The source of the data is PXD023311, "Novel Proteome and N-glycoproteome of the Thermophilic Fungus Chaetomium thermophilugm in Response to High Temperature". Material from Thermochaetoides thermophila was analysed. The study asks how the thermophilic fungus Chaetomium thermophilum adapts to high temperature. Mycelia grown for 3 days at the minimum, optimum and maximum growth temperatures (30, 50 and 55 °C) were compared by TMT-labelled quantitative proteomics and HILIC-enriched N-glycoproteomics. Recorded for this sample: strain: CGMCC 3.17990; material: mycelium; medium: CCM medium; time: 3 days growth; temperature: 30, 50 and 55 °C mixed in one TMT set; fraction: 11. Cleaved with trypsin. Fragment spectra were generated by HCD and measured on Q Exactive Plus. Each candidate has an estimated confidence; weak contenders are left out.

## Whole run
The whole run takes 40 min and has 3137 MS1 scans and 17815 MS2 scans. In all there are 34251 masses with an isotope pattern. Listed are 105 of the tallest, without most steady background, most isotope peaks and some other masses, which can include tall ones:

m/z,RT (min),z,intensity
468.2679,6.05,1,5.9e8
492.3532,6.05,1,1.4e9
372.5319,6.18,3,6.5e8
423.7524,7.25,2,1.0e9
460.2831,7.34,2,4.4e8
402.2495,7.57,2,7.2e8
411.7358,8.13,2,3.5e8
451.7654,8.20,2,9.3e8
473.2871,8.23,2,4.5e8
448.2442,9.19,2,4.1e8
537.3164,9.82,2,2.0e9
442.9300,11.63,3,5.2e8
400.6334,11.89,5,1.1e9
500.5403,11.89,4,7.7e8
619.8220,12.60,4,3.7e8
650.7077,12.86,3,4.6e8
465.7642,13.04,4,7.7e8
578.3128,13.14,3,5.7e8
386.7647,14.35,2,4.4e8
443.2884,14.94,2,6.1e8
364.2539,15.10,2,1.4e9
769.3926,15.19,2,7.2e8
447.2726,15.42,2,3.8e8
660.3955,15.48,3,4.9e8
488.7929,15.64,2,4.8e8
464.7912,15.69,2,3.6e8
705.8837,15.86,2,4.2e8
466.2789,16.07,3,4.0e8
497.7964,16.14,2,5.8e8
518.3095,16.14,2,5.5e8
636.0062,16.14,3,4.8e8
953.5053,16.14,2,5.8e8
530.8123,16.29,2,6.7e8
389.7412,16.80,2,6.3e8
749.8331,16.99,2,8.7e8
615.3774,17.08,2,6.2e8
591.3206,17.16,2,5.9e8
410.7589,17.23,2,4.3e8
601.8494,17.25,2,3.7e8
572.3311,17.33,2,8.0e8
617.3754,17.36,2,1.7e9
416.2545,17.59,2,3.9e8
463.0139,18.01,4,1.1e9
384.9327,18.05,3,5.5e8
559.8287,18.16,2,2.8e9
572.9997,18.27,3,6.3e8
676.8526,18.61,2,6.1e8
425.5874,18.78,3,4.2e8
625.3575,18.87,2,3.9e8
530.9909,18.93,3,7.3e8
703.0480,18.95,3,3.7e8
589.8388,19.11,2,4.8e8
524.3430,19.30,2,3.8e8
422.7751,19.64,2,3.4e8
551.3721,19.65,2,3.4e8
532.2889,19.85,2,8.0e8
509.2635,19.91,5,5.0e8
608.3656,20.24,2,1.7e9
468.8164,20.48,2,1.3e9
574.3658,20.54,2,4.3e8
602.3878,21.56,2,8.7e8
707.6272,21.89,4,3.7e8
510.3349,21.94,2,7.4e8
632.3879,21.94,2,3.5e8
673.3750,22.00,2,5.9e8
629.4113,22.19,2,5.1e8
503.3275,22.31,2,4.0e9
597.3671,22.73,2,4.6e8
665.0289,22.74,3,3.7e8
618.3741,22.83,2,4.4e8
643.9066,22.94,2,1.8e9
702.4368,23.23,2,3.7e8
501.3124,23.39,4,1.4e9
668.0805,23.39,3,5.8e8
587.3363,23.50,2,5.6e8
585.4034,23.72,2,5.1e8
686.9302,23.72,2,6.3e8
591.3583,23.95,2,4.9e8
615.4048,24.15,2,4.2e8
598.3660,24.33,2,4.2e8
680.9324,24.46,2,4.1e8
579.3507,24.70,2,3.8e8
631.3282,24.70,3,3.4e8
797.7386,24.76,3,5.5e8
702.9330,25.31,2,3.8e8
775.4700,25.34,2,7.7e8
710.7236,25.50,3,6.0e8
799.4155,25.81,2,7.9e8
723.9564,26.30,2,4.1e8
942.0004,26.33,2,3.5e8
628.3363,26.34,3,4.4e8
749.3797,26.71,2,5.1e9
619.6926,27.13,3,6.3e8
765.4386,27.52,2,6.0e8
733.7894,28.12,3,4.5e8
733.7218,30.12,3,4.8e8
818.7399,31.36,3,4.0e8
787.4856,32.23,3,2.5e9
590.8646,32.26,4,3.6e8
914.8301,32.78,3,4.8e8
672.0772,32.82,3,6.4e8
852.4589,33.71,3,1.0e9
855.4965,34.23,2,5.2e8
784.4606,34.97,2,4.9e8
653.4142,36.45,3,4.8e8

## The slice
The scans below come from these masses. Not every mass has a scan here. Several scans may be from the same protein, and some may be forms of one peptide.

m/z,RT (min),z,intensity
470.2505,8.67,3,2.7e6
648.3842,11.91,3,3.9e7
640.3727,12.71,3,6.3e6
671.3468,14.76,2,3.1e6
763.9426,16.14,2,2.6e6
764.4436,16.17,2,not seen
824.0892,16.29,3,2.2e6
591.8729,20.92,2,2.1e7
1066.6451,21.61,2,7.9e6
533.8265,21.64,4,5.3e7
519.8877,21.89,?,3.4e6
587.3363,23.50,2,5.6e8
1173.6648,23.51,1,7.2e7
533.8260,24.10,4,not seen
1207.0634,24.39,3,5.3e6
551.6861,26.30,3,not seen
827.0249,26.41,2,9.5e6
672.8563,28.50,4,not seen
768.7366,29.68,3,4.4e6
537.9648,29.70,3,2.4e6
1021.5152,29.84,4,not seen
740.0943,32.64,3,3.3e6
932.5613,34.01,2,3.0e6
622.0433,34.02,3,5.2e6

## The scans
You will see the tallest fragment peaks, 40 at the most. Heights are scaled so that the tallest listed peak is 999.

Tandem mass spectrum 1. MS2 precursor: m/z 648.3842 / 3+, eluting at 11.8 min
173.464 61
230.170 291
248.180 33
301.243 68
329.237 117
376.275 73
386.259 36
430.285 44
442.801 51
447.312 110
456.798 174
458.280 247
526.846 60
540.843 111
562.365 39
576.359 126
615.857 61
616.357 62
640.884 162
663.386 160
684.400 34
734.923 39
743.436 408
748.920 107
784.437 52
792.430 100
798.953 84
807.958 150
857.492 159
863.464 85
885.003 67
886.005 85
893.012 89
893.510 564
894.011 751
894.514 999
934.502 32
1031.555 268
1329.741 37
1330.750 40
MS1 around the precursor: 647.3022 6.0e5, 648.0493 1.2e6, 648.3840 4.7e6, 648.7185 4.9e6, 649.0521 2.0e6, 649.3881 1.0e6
Best hit: (tmt)-VEPK(tmt)PAAESEAK(tmt)
Estimated confidence: 0.99
Matched peaks:
y1 376.275
y2 447.312
y3 576.359
y4 663.386
y5 792.430
y6 863.464
y7 934.502
y8 1031.555
y10^2 743.436
y11^2 807.958
b1 329.237
b2 458.280
b4^2 456.798
b6^2 540.843
b8^2 640.884
b9^2 684.400
b10^2 748.920
b11^2 784.437
y10-NH3^2 734.923
y11-H2O^2 798.953
a1 301.243
a2 430.285
intact tag 230.170

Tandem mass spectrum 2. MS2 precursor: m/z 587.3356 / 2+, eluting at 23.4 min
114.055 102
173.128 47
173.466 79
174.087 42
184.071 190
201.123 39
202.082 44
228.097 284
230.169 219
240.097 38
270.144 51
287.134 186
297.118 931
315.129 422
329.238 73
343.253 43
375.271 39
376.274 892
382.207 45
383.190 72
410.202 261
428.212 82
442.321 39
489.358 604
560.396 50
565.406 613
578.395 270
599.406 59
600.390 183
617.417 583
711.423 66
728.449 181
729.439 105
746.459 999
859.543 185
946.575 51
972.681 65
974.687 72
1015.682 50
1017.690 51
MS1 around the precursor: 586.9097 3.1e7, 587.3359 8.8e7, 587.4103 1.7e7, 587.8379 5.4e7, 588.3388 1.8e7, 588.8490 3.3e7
Best hit: (ac)-ANSLEQLK(tmt)
Estimated confidence: 0.99
Matched peaks:
y1 376.274
y2 489.358
y3 617.417
y4 746.459
y5 859.543
y6 946.575
b1 114.055
b2 228.097
b3 315.129
b4 428.212
y3-H2O 599.406
y3-NH3 600.390
y4-H2O 728.449
y4-NH3 729.439
b3-H2O 297.118
b4-H2O 410.202
a3 287.134
SL-CO internal 173.128
NS-CO internal 174.087
NS-H2O internal 184.071
SL internal 201.123
NS internal 202.082
intact tag 230.169

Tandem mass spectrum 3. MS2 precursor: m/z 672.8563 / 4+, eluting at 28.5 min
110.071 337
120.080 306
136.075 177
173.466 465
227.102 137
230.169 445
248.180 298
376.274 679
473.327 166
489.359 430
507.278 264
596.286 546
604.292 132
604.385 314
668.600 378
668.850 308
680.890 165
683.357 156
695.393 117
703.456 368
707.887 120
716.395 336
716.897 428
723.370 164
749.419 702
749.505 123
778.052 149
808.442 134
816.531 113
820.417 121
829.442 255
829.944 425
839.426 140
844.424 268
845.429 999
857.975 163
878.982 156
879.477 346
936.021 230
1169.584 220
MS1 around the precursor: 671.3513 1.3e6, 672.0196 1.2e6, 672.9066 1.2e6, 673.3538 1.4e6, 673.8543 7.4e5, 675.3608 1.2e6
Best hit: no reliable match

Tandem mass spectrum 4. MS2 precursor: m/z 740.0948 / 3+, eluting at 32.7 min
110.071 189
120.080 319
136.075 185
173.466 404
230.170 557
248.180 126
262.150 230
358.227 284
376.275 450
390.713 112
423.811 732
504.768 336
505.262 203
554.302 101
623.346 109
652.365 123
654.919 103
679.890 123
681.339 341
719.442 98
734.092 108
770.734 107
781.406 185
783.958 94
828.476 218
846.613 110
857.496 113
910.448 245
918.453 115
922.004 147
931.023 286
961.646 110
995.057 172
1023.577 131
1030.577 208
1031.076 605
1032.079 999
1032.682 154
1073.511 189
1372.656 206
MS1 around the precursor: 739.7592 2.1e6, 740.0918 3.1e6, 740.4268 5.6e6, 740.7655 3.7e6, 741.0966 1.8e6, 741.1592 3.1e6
Best hit: (tmt)-QFFEEYIADLK(tmt)K(tmt)
Estimated confidence: 0.99
Matched peaks:
y1 376.275
y3 846.613
y3^2 423.811
y4 961.646
y5 1032.682
y7^2 654.919
y8^2 719.442
y9^2 783.958
y10^2 857.496
y11^2 931.023
b1 358.227
b3 652.365
b4 781.406
b5 910.448
b6 1073.511
b9 1372.656
b11^2 922.004
prec-H2O^3 734.092
F immonium 120.080
Y immonium 136.075
intact tag 230.170

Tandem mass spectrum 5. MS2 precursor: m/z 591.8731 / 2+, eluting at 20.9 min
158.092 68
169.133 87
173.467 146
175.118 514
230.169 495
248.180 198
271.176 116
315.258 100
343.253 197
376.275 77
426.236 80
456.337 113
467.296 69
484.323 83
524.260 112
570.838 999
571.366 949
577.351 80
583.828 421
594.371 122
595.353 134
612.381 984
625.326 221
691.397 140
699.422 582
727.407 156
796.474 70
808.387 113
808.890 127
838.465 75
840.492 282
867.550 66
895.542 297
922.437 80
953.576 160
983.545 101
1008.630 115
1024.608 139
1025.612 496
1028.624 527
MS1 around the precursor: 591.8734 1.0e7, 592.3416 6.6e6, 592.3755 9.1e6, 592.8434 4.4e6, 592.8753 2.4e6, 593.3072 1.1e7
Best hit: (tmt)-LIDQPVIR
Estimated confidence: 0.99
Matched peaks:
y1 175.118
y4 484.323
y5 612.381
y6 727.407
y7 840.492
b1 343.253
b2 456.337
b3 571.366
b4 699.422
b5 796.474
b6 895.542
b7 1008.630
y1-NH3 158.092
y2-NH3 271.176
y4-NH3 467.296
y5-NH3 595.353
a1 315.258
a6 867.550
intact tag 230.169

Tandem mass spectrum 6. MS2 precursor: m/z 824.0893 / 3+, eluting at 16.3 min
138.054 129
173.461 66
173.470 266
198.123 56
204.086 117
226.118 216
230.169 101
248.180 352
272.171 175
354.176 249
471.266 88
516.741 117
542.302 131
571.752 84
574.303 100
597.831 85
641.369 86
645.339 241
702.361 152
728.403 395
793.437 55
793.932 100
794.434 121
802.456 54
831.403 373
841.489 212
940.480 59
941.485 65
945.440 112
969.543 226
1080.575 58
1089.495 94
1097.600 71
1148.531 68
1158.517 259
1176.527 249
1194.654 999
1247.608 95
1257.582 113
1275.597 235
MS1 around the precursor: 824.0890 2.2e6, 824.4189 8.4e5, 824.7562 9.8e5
Best hit: (tmt)-EASGAGENSGSVPQQISVAAQPR isolated at M+1
Estimated confidence: 0.99
Matched peaks:
y2 272.171
y4 471.266
y5 542.302
y6 641.369
y7 728.403
y8 841.489
y9 969.543
y10 1097.600
y11 1194.654
y11^2 597.831
b4 574.303
b5 645.339
b6 702.361
b7 831.403
b8 945.440
b10 1089.495
b11 1176.527
b12 1275.597
y10-NH3 1080.575
b11-H2O 1158.517
b12-H2O 1257.582
a11 1148.531
a12 1247.608
PQ-CO internal 198.123
PQ internal 226.118
PQQ internal 354.176
intact tag 230.169

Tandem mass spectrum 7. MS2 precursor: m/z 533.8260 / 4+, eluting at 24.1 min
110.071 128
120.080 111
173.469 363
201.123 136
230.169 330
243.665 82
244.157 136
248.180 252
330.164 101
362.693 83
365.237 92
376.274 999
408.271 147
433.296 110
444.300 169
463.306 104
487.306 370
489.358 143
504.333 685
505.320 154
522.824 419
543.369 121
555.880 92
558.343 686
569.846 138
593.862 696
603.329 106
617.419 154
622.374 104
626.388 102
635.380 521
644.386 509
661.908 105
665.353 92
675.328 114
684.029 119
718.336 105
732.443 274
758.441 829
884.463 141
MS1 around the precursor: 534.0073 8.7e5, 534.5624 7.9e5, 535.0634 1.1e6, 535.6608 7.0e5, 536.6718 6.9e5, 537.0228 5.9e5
Best hit: (tmt)-K(tmt)LDASAAATLDIQK(tmt)
Estimated confidence: 0.99
Matched peaks:
y1 376.274
y2 504.333
y3 617.419
y4 732.443
b3^2 408.271
b5^2 487.306
b6^2 522.824
b7^2 558.343
b8^2 593.862
b9^2 644.386
b11^2 758.441
y2-NH3^2 244.157
b9-H2O^2 635.380
TLD internal 330.164
intact tag 230.169

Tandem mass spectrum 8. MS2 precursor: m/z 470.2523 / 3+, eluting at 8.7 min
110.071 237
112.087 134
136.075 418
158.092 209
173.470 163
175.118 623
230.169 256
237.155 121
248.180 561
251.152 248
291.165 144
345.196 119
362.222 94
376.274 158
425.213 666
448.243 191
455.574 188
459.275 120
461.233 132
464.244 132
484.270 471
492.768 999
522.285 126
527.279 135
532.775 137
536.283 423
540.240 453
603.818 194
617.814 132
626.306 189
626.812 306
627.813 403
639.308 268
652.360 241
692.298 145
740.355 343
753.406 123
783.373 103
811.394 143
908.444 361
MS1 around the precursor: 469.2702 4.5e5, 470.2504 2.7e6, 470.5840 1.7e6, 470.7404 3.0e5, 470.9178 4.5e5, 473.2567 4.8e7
Best hit: (tmt)-DRPATVDSYR
Estimated confidence: 0.90
Matched peaks:
y1 175.118
y3 425.213
y4 540.240
y5 639.308
y6 740.355
y7 811.394
y8 908.444
y9^2 532.775
b1 345.196
b2^2 251.152
b7^2 492.768
b8^2 536.283
b9^2 617.814
y1-NH3 158.092
b2-NH3 484.270
b3-NH3^2 291.165
b4-NH3 652.360
b5-NH3 753.406
b8-H2O^2 527.279
prec-H2O^3 464.244
R-NH3 immonium 112.087
Y immonium 136.075
intact tag 230.169

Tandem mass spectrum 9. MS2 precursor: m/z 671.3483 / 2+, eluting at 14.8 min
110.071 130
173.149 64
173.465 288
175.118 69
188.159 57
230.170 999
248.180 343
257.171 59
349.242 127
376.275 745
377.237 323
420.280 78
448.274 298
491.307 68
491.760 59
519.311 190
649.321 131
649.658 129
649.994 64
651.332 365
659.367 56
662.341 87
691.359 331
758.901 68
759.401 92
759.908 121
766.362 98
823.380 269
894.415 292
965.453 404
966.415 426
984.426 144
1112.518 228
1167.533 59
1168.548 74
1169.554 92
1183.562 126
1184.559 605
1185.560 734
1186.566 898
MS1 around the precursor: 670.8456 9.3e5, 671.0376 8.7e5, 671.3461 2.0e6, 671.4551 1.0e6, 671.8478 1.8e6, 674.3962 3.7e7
Best hit: (tmt)-FAAGDC(cam)DK(tmt)
Estimated confidence: 0.99
Matched peaks:
y1 376.275
y3 651.332
y4 766.362
y5 823.380
y6 894.415
y7 965.453
b1 377.237
b2 448.274
b3 519.311
b5 691.359
b7 966.415
a1 349.242
a2 420.280
prec-H2O^2 662.341
intact tag 230.170

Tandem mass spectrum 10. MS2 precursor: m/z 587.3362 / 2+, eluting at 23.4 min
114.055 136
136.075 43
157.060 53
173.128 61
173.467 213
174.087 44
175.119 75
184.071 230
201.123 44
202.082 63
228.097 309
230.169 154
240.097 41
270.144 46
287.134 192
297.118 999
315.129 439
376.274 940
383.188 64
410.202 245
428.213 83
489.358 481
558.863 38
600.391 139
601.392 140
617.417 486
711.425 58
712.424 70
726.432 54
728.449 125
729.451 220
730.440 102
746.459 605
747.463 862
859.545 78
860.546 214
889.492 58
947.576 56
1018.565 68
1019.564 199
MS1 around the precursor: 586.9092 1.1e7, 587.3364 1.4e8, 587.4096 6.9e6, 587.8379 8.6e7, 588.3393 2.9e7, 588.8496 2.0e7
The same precursor as scan 2 and at about the same time. Recurring here: scan 2's b2, b3, b4, y1, y2, y3, y4 and y5.
Best hit: (ac)-ANSLEQLK(tmt)
Estimated confidence: 0.99
Matched peaks:
y1 376.274
y2 489.358
y3 617.417
y4 746.459
y5 859.545
b1 114.055
b2 228.097
b3 315.129
b4 428.213
y3-NH3 600.391
y4-H2O 728.449
b3-H2O 297.118
b4-H2O 410.202
a3 287.134
SL-CO internal 173.128
NS-CO internal 174.087
NS-H2O internal 184.071
SL internal 201.123
NS internal 202.082
intact tag 230.169

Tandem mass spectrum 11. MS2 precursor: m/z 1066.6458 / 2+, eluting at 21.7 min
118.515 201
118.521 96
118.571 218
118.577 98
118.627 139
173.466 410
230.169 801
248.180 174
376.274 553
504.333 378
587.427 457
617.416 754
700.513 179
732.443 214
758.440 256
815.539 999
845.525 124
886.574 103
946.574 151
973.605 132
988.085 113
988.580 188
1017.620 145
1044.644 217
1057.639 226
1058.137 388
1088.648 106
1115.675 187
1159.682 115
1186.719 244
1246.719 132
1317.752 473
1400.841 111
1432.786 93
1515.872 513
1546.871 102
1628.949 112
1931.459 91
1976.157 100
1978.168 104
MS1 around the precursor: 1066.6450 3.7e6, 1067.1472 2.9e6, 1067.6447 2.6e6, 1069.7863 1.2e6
The same neutral mass as scan 7, in a different charge state, but 2 min earlier. Shared peaks include that scan's b11^2, y1, y2, y3 and y4.
Best hit: (tmt)-K(tmt)LDASAAATLDIQK(tmt)
Estimated confidence: 0.99
Matched peaks:
y1 376.274
y2 504.333
y3 617.416
y4 732.443
y5 845.525
y6 946.574
y7 1017.620
y8 1088.648
y9 1159.682
y10 1246.719
y11 1317.752
y12 1432.786
b1 587.427
b2 700.513
b3 815.539
b4 886.574
b5 973.605
b6 1044.644
b7 1115.675
b8 1186.719
b10 1400.841
b11 1515.872
b11^2 758.440
b12 1628.949
prec-H2O^2 1057.639
prec-NH3^2 1058.137
intact tag 230.169

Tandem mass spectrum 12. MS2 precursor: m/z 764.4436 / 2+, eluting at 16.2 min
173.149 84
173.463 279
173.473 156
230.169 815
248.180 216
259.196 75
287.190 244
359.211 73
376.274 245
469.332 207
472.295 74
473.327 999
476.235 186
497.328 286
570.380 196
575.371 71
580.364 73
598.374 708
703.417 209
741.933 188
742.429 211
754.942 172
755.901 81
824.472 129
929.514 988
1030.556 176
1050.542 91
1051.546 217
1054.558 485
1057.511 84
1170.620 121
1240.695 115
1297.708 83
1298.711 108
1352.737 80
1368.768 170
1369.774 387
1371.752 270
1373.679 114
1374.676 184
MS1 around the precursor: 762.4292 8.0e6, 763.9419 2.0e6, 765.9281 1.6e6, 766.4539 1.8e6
Best hit: (tmt)-GPLTPETEPK(tmt) isolated at M+1
Estimated confidence: 0.99
Matched peaks:
y1 376.274
y2 473.327
y4 703.417
y6 929.514
y7 1030.556
y9 1240.695
b1 287.190
b3 497.328
b4 598.374
b6 824.472
b8 1054.558
b4-H2O 580.364
a1 259.196
a3 469.332
a4 570.380
prec-H2O^2 754.942
intact tag 230.169

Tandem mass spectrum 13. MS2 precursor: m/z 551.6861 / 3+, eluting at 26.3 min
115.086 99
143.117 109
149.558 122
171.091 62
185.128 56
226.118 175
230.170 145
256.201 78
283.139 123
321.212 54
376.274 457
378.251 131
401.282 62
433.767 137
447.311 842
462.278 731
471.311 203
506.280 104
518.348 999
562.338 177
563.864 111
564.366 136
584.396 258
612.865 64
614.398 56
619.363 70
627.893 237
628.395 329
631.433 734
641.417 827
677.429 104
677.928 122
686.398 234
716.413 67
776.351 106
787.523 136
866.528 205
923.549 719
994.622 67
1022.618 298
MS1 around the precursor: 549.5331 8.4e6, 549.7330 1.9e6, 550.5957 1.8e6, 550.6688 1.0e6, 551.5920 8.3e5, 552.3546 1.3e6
Best hit: (tmt)-LQLGPQGVLAAK(tmt)
Estimated confidence: 0.99
Matched peaks:
y1 376.274
y2 447.311
y3 518.348
y4 631.433
y6 787.523
b2 471.311
b3 584.396
b4 641.417
b6 866.528
b7 923.549
b8 1022.618
a8 994.622
LA internal 185.128
PQ internal 226.118
GPQ internal 283.139
intact tag 230.170

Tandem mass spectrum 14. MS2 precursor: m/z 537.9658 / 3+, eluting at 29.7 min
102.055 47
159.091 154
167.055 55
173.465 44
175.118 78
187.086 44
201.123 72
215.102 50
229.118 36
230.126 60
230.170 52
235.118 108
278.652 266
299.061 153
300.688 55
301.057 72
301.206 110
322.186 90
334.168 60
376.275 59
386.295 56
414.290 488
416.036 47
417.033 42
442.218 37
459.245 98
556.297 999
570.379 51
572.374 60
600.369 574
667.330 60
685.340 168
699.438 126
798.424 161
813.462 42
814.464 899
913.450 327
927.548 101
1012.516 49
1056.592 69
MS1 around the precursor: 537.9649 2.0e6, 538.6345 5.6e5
Best hit: (tmt)-AIWVDLEPHFR
Estimated confidence: 0.99
Matched peaks:
y1 175.118
y2 322.186
y3 459.245
y3^2 230.126
y4 556.297
y4^2 278.652
y5 685.340
y6 798.424
y7 913.450
y8 1012.516
b1 301.206
b2 414.290
b3 600.369
b4 699.438
b5 814.464
b6 927.548
b7 1056.592
y3-NH3 442.218
y5-H2O 667.330
y5-H2O^2 334.168
a2 386.295
a3 572.374
DL-CO internal 201.123
VD internal 215.102
DL internal 229.118
PH internal 235.118
E immonium 102.055
W immonium 159.091
intact tag 230.170

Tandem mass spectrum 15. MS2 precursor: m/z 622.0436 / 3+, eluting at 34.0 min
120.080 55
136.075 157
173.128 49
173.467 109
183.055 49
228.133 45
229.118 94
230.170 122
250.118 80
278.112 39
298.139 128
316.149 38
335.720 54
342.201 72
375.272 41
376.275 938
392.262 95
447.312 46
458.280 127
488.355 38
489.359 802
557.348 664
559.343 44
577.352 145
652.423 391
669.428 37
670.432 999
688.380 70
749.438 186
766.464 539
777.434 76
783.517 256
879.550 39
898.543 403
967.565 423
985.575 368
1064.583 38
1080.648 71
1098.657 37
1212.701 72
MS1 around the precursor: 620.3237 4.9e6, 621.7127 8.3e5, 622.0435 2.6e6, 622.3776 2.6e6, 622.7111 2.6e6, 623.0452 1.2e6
Best hit: (tmt)-DIVILDSLNYIK(tmt)
Estimated confidence: 0.99
Matched peaks:
y1 376.275
y2 489.359
y3 652.423
y4 766.464
y5 879.550
b2 458.280
b3 557.348
b4 670.432
b5 783.517
b6 898.543
b7 985.575
b8 1098.657
b9 1212.701
y4-NH3 749.438
y7-NH3 1064.583
b7-H2O 967.565
b8-H2O 1080.648
LN internal 228.133
LD internal 229.118
NY-CO internal 250.118
NY internal 278.112
LDS-H2O internal 298.139
LDS internal 316.149
ILD internal 342.201
Y immonium 136.075
intact tag 230.170

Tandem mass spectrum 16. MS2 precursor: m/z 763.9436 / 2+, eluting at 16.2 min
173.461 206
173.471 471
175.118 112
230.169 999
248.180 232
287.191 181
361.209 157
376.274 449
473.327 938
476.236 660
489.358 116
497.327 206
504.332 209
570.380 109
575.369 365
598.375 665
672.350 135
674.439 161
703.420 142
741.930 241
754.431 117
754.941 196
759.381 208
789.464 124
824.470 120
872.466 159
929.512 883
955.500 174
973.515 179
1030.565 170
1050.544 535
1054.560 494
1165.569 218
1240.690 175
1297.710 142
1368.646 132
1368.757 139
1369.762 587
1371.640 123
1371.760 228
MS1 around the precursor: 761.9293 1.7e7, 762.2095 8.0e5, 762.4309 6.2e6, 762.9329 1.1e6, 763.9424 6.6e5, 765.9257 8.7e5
Best hit: (tmt)-GPLTPETEPK(tmt)
Estimated confidence: 0.99
Matched peaks:
y1 376.274
y2 473.327
y4 703.420
y6 929.512
y7 1030.565
y9 1240.690
b1 287.191
b3 497.327
b4 598.375
b6 824.470
b8 1054.560
a4 570.380
prec-H2O^2 754.941
intact tag 230.169

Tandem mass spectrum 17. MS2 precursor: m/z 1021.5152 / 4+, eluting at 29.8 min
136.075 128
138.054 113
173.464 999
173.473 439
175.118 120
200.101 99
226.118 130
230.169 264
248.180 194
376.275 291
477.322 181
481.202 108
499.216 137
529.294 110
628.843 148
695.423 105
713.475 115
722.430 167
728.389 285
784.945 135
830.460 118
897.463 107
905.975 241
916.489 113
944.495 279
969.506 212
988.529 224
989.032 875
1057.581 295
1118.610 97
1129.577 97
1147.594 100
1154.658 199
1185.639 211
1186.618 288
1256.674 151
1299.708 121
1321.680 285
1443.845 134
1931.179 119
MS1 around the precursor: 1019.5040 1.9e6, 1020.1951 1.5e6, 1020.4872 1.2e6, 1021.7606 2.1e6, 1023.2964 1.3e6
Best hit: (tmt)-QLTSGNNIQAQAFVPATNDPEYATPEEAEAAFTK(tmt) isolated at M+1
Estimated confidence: 0.85
Matched peaks:
y1 376.275
y2 477.322
y4 695.423
y10 1321.680
b6 830.460
b7 944.495
b8 1057.581
b9 1185.639
b10 1256.674
PATND internal 499.216
Y immonium 136.075
intact tag 230.169

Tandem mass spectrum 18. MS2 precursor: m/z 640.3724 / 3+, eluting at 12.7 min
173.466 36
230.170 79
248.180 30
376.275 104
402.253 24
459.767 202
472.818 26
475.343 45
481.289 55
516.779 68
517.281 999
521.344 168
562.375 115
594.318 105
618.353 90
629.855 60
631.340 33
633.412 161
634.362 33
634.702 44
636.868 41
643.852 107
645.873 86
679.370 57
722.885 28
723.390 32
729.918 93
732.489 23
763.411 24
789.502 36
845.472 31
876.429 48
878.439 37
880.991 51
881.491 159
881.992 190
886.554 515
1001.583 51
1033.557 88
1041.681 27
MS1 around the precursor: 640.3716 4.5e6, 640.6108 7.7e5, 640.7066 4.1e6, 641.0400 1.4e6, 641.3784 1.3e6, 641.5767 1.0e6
Best hit: (tmt)-SK(tmt)EDDPGVASVK(tmt)
Estimated confidence: 0.99
Matched peaks:
y1 376.275
y2 475.343
y3 562.375
y4 633.412
y6 789.502
y7 886.554
y8 1001.583
b3^2 402.253
b4^2 459.767
b5 1033.557
b5^2 517.281
b7^2 594.318
b8^2 643.852
b9^2 679.370
b10^2 722.885
b11-H2O^2 763.411
prec-NH3^3 634.702
intact tag 230.170
b10^2 iso1 723.390

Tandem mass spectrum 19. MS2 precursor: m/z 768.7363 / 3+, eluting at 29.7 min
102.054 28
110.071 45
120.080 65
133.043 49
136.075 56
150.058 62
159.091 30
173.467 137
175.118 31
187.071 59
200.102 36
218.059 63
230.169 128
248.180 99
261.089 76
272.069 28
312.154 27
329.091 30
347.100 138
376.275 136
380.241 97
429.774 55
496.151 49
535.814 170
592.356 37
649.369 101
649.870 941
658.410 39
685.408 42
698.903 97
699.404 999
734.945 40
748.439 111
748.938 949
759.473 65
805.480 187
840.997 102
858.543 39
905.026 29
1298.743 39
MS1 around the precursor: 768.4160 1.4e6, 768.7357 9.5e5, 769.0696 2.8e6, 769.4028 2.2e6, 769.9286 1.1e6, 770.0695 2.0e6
Best hit: (tmt)-GK(tmt)DVPDLDVVIAQC(cam)GEM
Estimated confidence: 0.99
Matched peaks:
y1 150.058
y4 496.151
b3 759.473
b3^2 380.241
b4 858.543
b4^2 429.774
b6^2 535.814
b7^2 592.356
b8 1298.743
b8^2 649.870
b9^2 699.404
b10^2 748.938
b11^2 805.480
b12^2 840.997
b13^2 905.026
y2-H2O 261.089
GE internal 187.071
AQ internal 200.102
C(cam)G internal 218.059
DVP internal 312.154
C(cam)GE-H2O internal 329.091
C(cam)GE internal 347.100
E immonium 102.054
C(cam) immonium 133.043
intact tag 230.169

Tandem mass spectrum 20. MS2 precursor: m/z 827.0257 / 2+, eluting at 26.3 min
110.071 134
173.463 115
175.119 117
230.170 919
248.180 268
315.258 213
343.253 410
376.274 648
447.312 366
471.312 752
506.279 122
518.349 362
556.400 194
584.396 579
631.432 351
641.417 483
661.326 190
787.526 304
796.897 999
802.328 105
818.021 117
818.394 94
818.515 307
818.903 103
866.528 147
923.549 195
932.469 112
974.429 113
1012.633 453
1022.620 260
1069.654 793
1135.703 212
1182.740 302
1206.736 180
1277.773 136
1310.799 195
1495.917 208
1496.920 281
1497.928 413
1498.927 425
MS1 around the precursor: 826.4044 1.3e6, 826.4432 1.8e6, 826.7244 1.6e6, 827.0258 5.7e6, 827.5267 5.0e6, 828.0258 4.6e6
Same neutral mass as scan 13, in a different charge state and at about the same time. The peaks in common include scan 13's b6, b7, b8, y1, y2, y3, y4 and y6.
Best hit: (tmt)-LQLGPQGVLAAK(tmt)
Estimated confidence: 0.99
Matched peaks:
y1 376.274
y2 447.312
y3 518.349
y4 631.432
y6 787.526
y8 1012.633
y9 1069.654
y10 1182.740
y11 1310.799
b1 343.253
b2 471.312
b3 584.396
b4 641.417
b6 866.528
b7 923.549
b8 1022.620
b9 1135.703
b10 1206.736
b11 1277.773
a1 315.258
a3 556.400
prec-H2O^2 818.021
prec-NH3^2 818.515
intact tag 230.170

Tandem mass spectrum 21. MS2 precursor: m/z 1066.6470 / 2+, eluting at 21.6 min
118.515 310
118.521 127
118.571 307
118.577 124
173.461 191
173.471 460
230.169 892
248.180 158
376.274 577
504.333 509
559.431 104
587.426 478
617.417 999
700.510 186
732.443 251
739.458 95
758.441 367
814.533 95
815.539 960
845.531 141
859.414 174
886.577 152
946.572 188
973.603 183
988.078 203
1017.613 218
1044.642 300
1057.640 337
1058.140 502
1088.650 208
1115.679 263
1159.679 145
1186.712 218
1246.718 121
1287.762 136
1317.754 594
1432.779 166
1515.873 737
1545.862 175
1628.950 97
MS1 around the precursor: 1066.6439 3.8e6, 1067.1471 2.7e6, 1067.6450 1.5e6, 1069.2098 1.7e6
The same precursor as scan 11 and at about the same time. Shared peaks include that scan's y5, y6, y7, y8, y9, y10, y11 and y12.
Best hit: (tmt)-K(tmt)LDASAAATLDIQK(tmt)
Estimated confidence: 0.99
Matched peaks:
y1 376.274
y2 504.333
y3 617.417
y4 732.443
y5 845.531
y6 946.572
y7 1017.613
y8 1088.650
y9 1159.679
y10 1246.718
y11 1317.754
y12 1432.779
y13 1545.862
b1 587.426
b2 700.510
b3 815.539
b4 886.577
b5 973.603
b6 1044.642
b7 1115.679
b8 1186.712
b9 1287.762
b11 1515.873
b11^2 758.441
b12 1628.950
a1 559.431
prec-H2O^2 1057.640
prec-NH3^2 1058.140
intact tag 230.169

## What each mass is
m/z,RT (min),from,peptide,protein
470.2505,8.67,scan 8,(tmt)-DRPATVDSYR,Uncharacterized protein (G0SEW7)
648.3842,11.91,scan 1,(tmt)-VEPK(tmt)PAAESEAK(tmt),Altered inheritance of mitochondria protein 21 (G0SAM1)
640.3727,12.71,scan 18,(tmt)-SK(tmt)EDDPGVASVK(tmt),Transaldolase (G0S1F6)
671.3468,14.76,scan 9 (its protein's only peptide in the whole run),(tmt)-FAAGDC(cam)DK(tmt),ubiquitinyl hydrolase 1 (G0S7S3) (rests on one peptide)
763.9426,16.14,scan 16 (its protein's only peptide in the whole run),(tmt)-GPLTPETEPK(tmt),Zn(2)-C6 fungal-type domain-containing protein (G0S0T7) (rests on one peptide)
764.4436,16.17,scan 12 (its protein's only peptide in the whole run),(tmt)-GPLTPETEPK(tmt) isolated at M+1,Zn(2)-C6 fungal-type domain-containing protein (G0S0T7) (rests on one peptide)
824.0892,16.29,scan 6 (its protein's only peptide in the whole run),(tmt)-EASGAGENSGSVPQQISVAAQPR isolated at M+1,Zinc-finger domain-containing protein (G0S1V1) (rests on one peptide)
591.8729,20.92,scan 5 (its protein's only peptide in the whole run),(tmt)-LIDQPVIR,Acyl-CoA dehydrogenase-like protein (G0SED4) (rests on one peptide)
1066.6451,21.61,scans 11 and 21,(tmt)-K(tmt)LDASAAATLDIQK(tmt),Transaldolase (G0S1F6)
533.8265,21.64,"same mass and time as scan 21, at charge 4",(tmt)-K(tmt)LDASAAATLDIQK(tmt),Transaldolase (G0S1F6)
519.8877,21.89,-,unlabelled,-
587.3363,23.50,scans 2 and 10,(ac)-ANSLEQLK(tmt),Transaldolase (G0S1F6)
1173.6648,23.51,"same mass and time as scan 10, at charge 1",(ac)-ANSLEQLK(tmt),Transaldolase (G0S1F6)
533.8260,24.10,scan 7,(tmt)-K(tmt)LDASAAATLDIQK(tmt),Transaldolase (G0S1F6)
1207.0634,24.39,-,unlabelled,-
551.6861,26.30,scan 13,(tmt)-LQLGPQGVLAAK(tmt),Altered inheritance of mitochondria protein 21 (G0SAM1)
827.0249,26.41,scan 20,(tmt)-LQLGPQGVLAAK(tmt),Altered inheritance of mitochondria protein 21 (G0SAM1)
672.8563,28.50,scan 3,unlabelled,-
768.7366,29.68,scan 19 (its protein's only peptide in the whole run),(tmt)-GK(tmt)DVPDLDVVIAQC(cam)GEM,Peptidyl-prolyl cis-trans isomerase (G0SCS0) (rests on one peptide)
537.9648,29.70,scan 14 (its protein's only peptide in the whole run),(tmt)-AIWVDLEPHFR,Hemerythrin-like domain-containing protein (G0S3G0) (rests on one peptide)
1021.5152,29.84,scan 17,(tmt)-QLTSGNNIQAQAFVPATNDPEYATPEEAEAAFTK(tmt) isolated at M+1,Uncharacterized protein (G0SEW7)
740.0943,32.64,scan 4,(tmt)-QFFEEYIADLK(tmt)K(tmt),Uncharacterized protein (G0SEW7)
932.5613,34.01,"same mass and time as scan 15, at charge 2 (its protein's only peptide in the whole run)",(tmt)-DIVILDSLNYIK(tmt),Putative chromatin binding protein (G0SHI1) (rests on one peptide)
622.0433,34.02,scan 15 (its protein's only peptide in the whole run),(tmt)-DIVILDSLNYIK(tmt),Putative chromatin binding protein (G0SHI1) (rests on one peptide)

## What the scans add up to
- Scans 1, 13 and 20: 2 peptides of Altered inheritance of mitochondria protein 21 (CTHT_0042770, G0SAM1, Chaetomium thermophilum). These scans cover residues 713-724 and 834-845 of its 936 residues.
- Scans 2, 7, 10, 11, 18 and 21: 3 peptides of Transaldolase (CTHT_0013420, G0S1F6, Chaetomium thermophilum). These scans cover residues 2-9, 193-204 and 259-272 of its 321 residues.
- Scans 4, 8 and 17: 3 peptides of Uncharacterized protein (CTHT_0059960, G0SEW7, Chaetomium thermophilum). These scans cover residues 125-158, 263-274 and 570-579 of its 888 residues.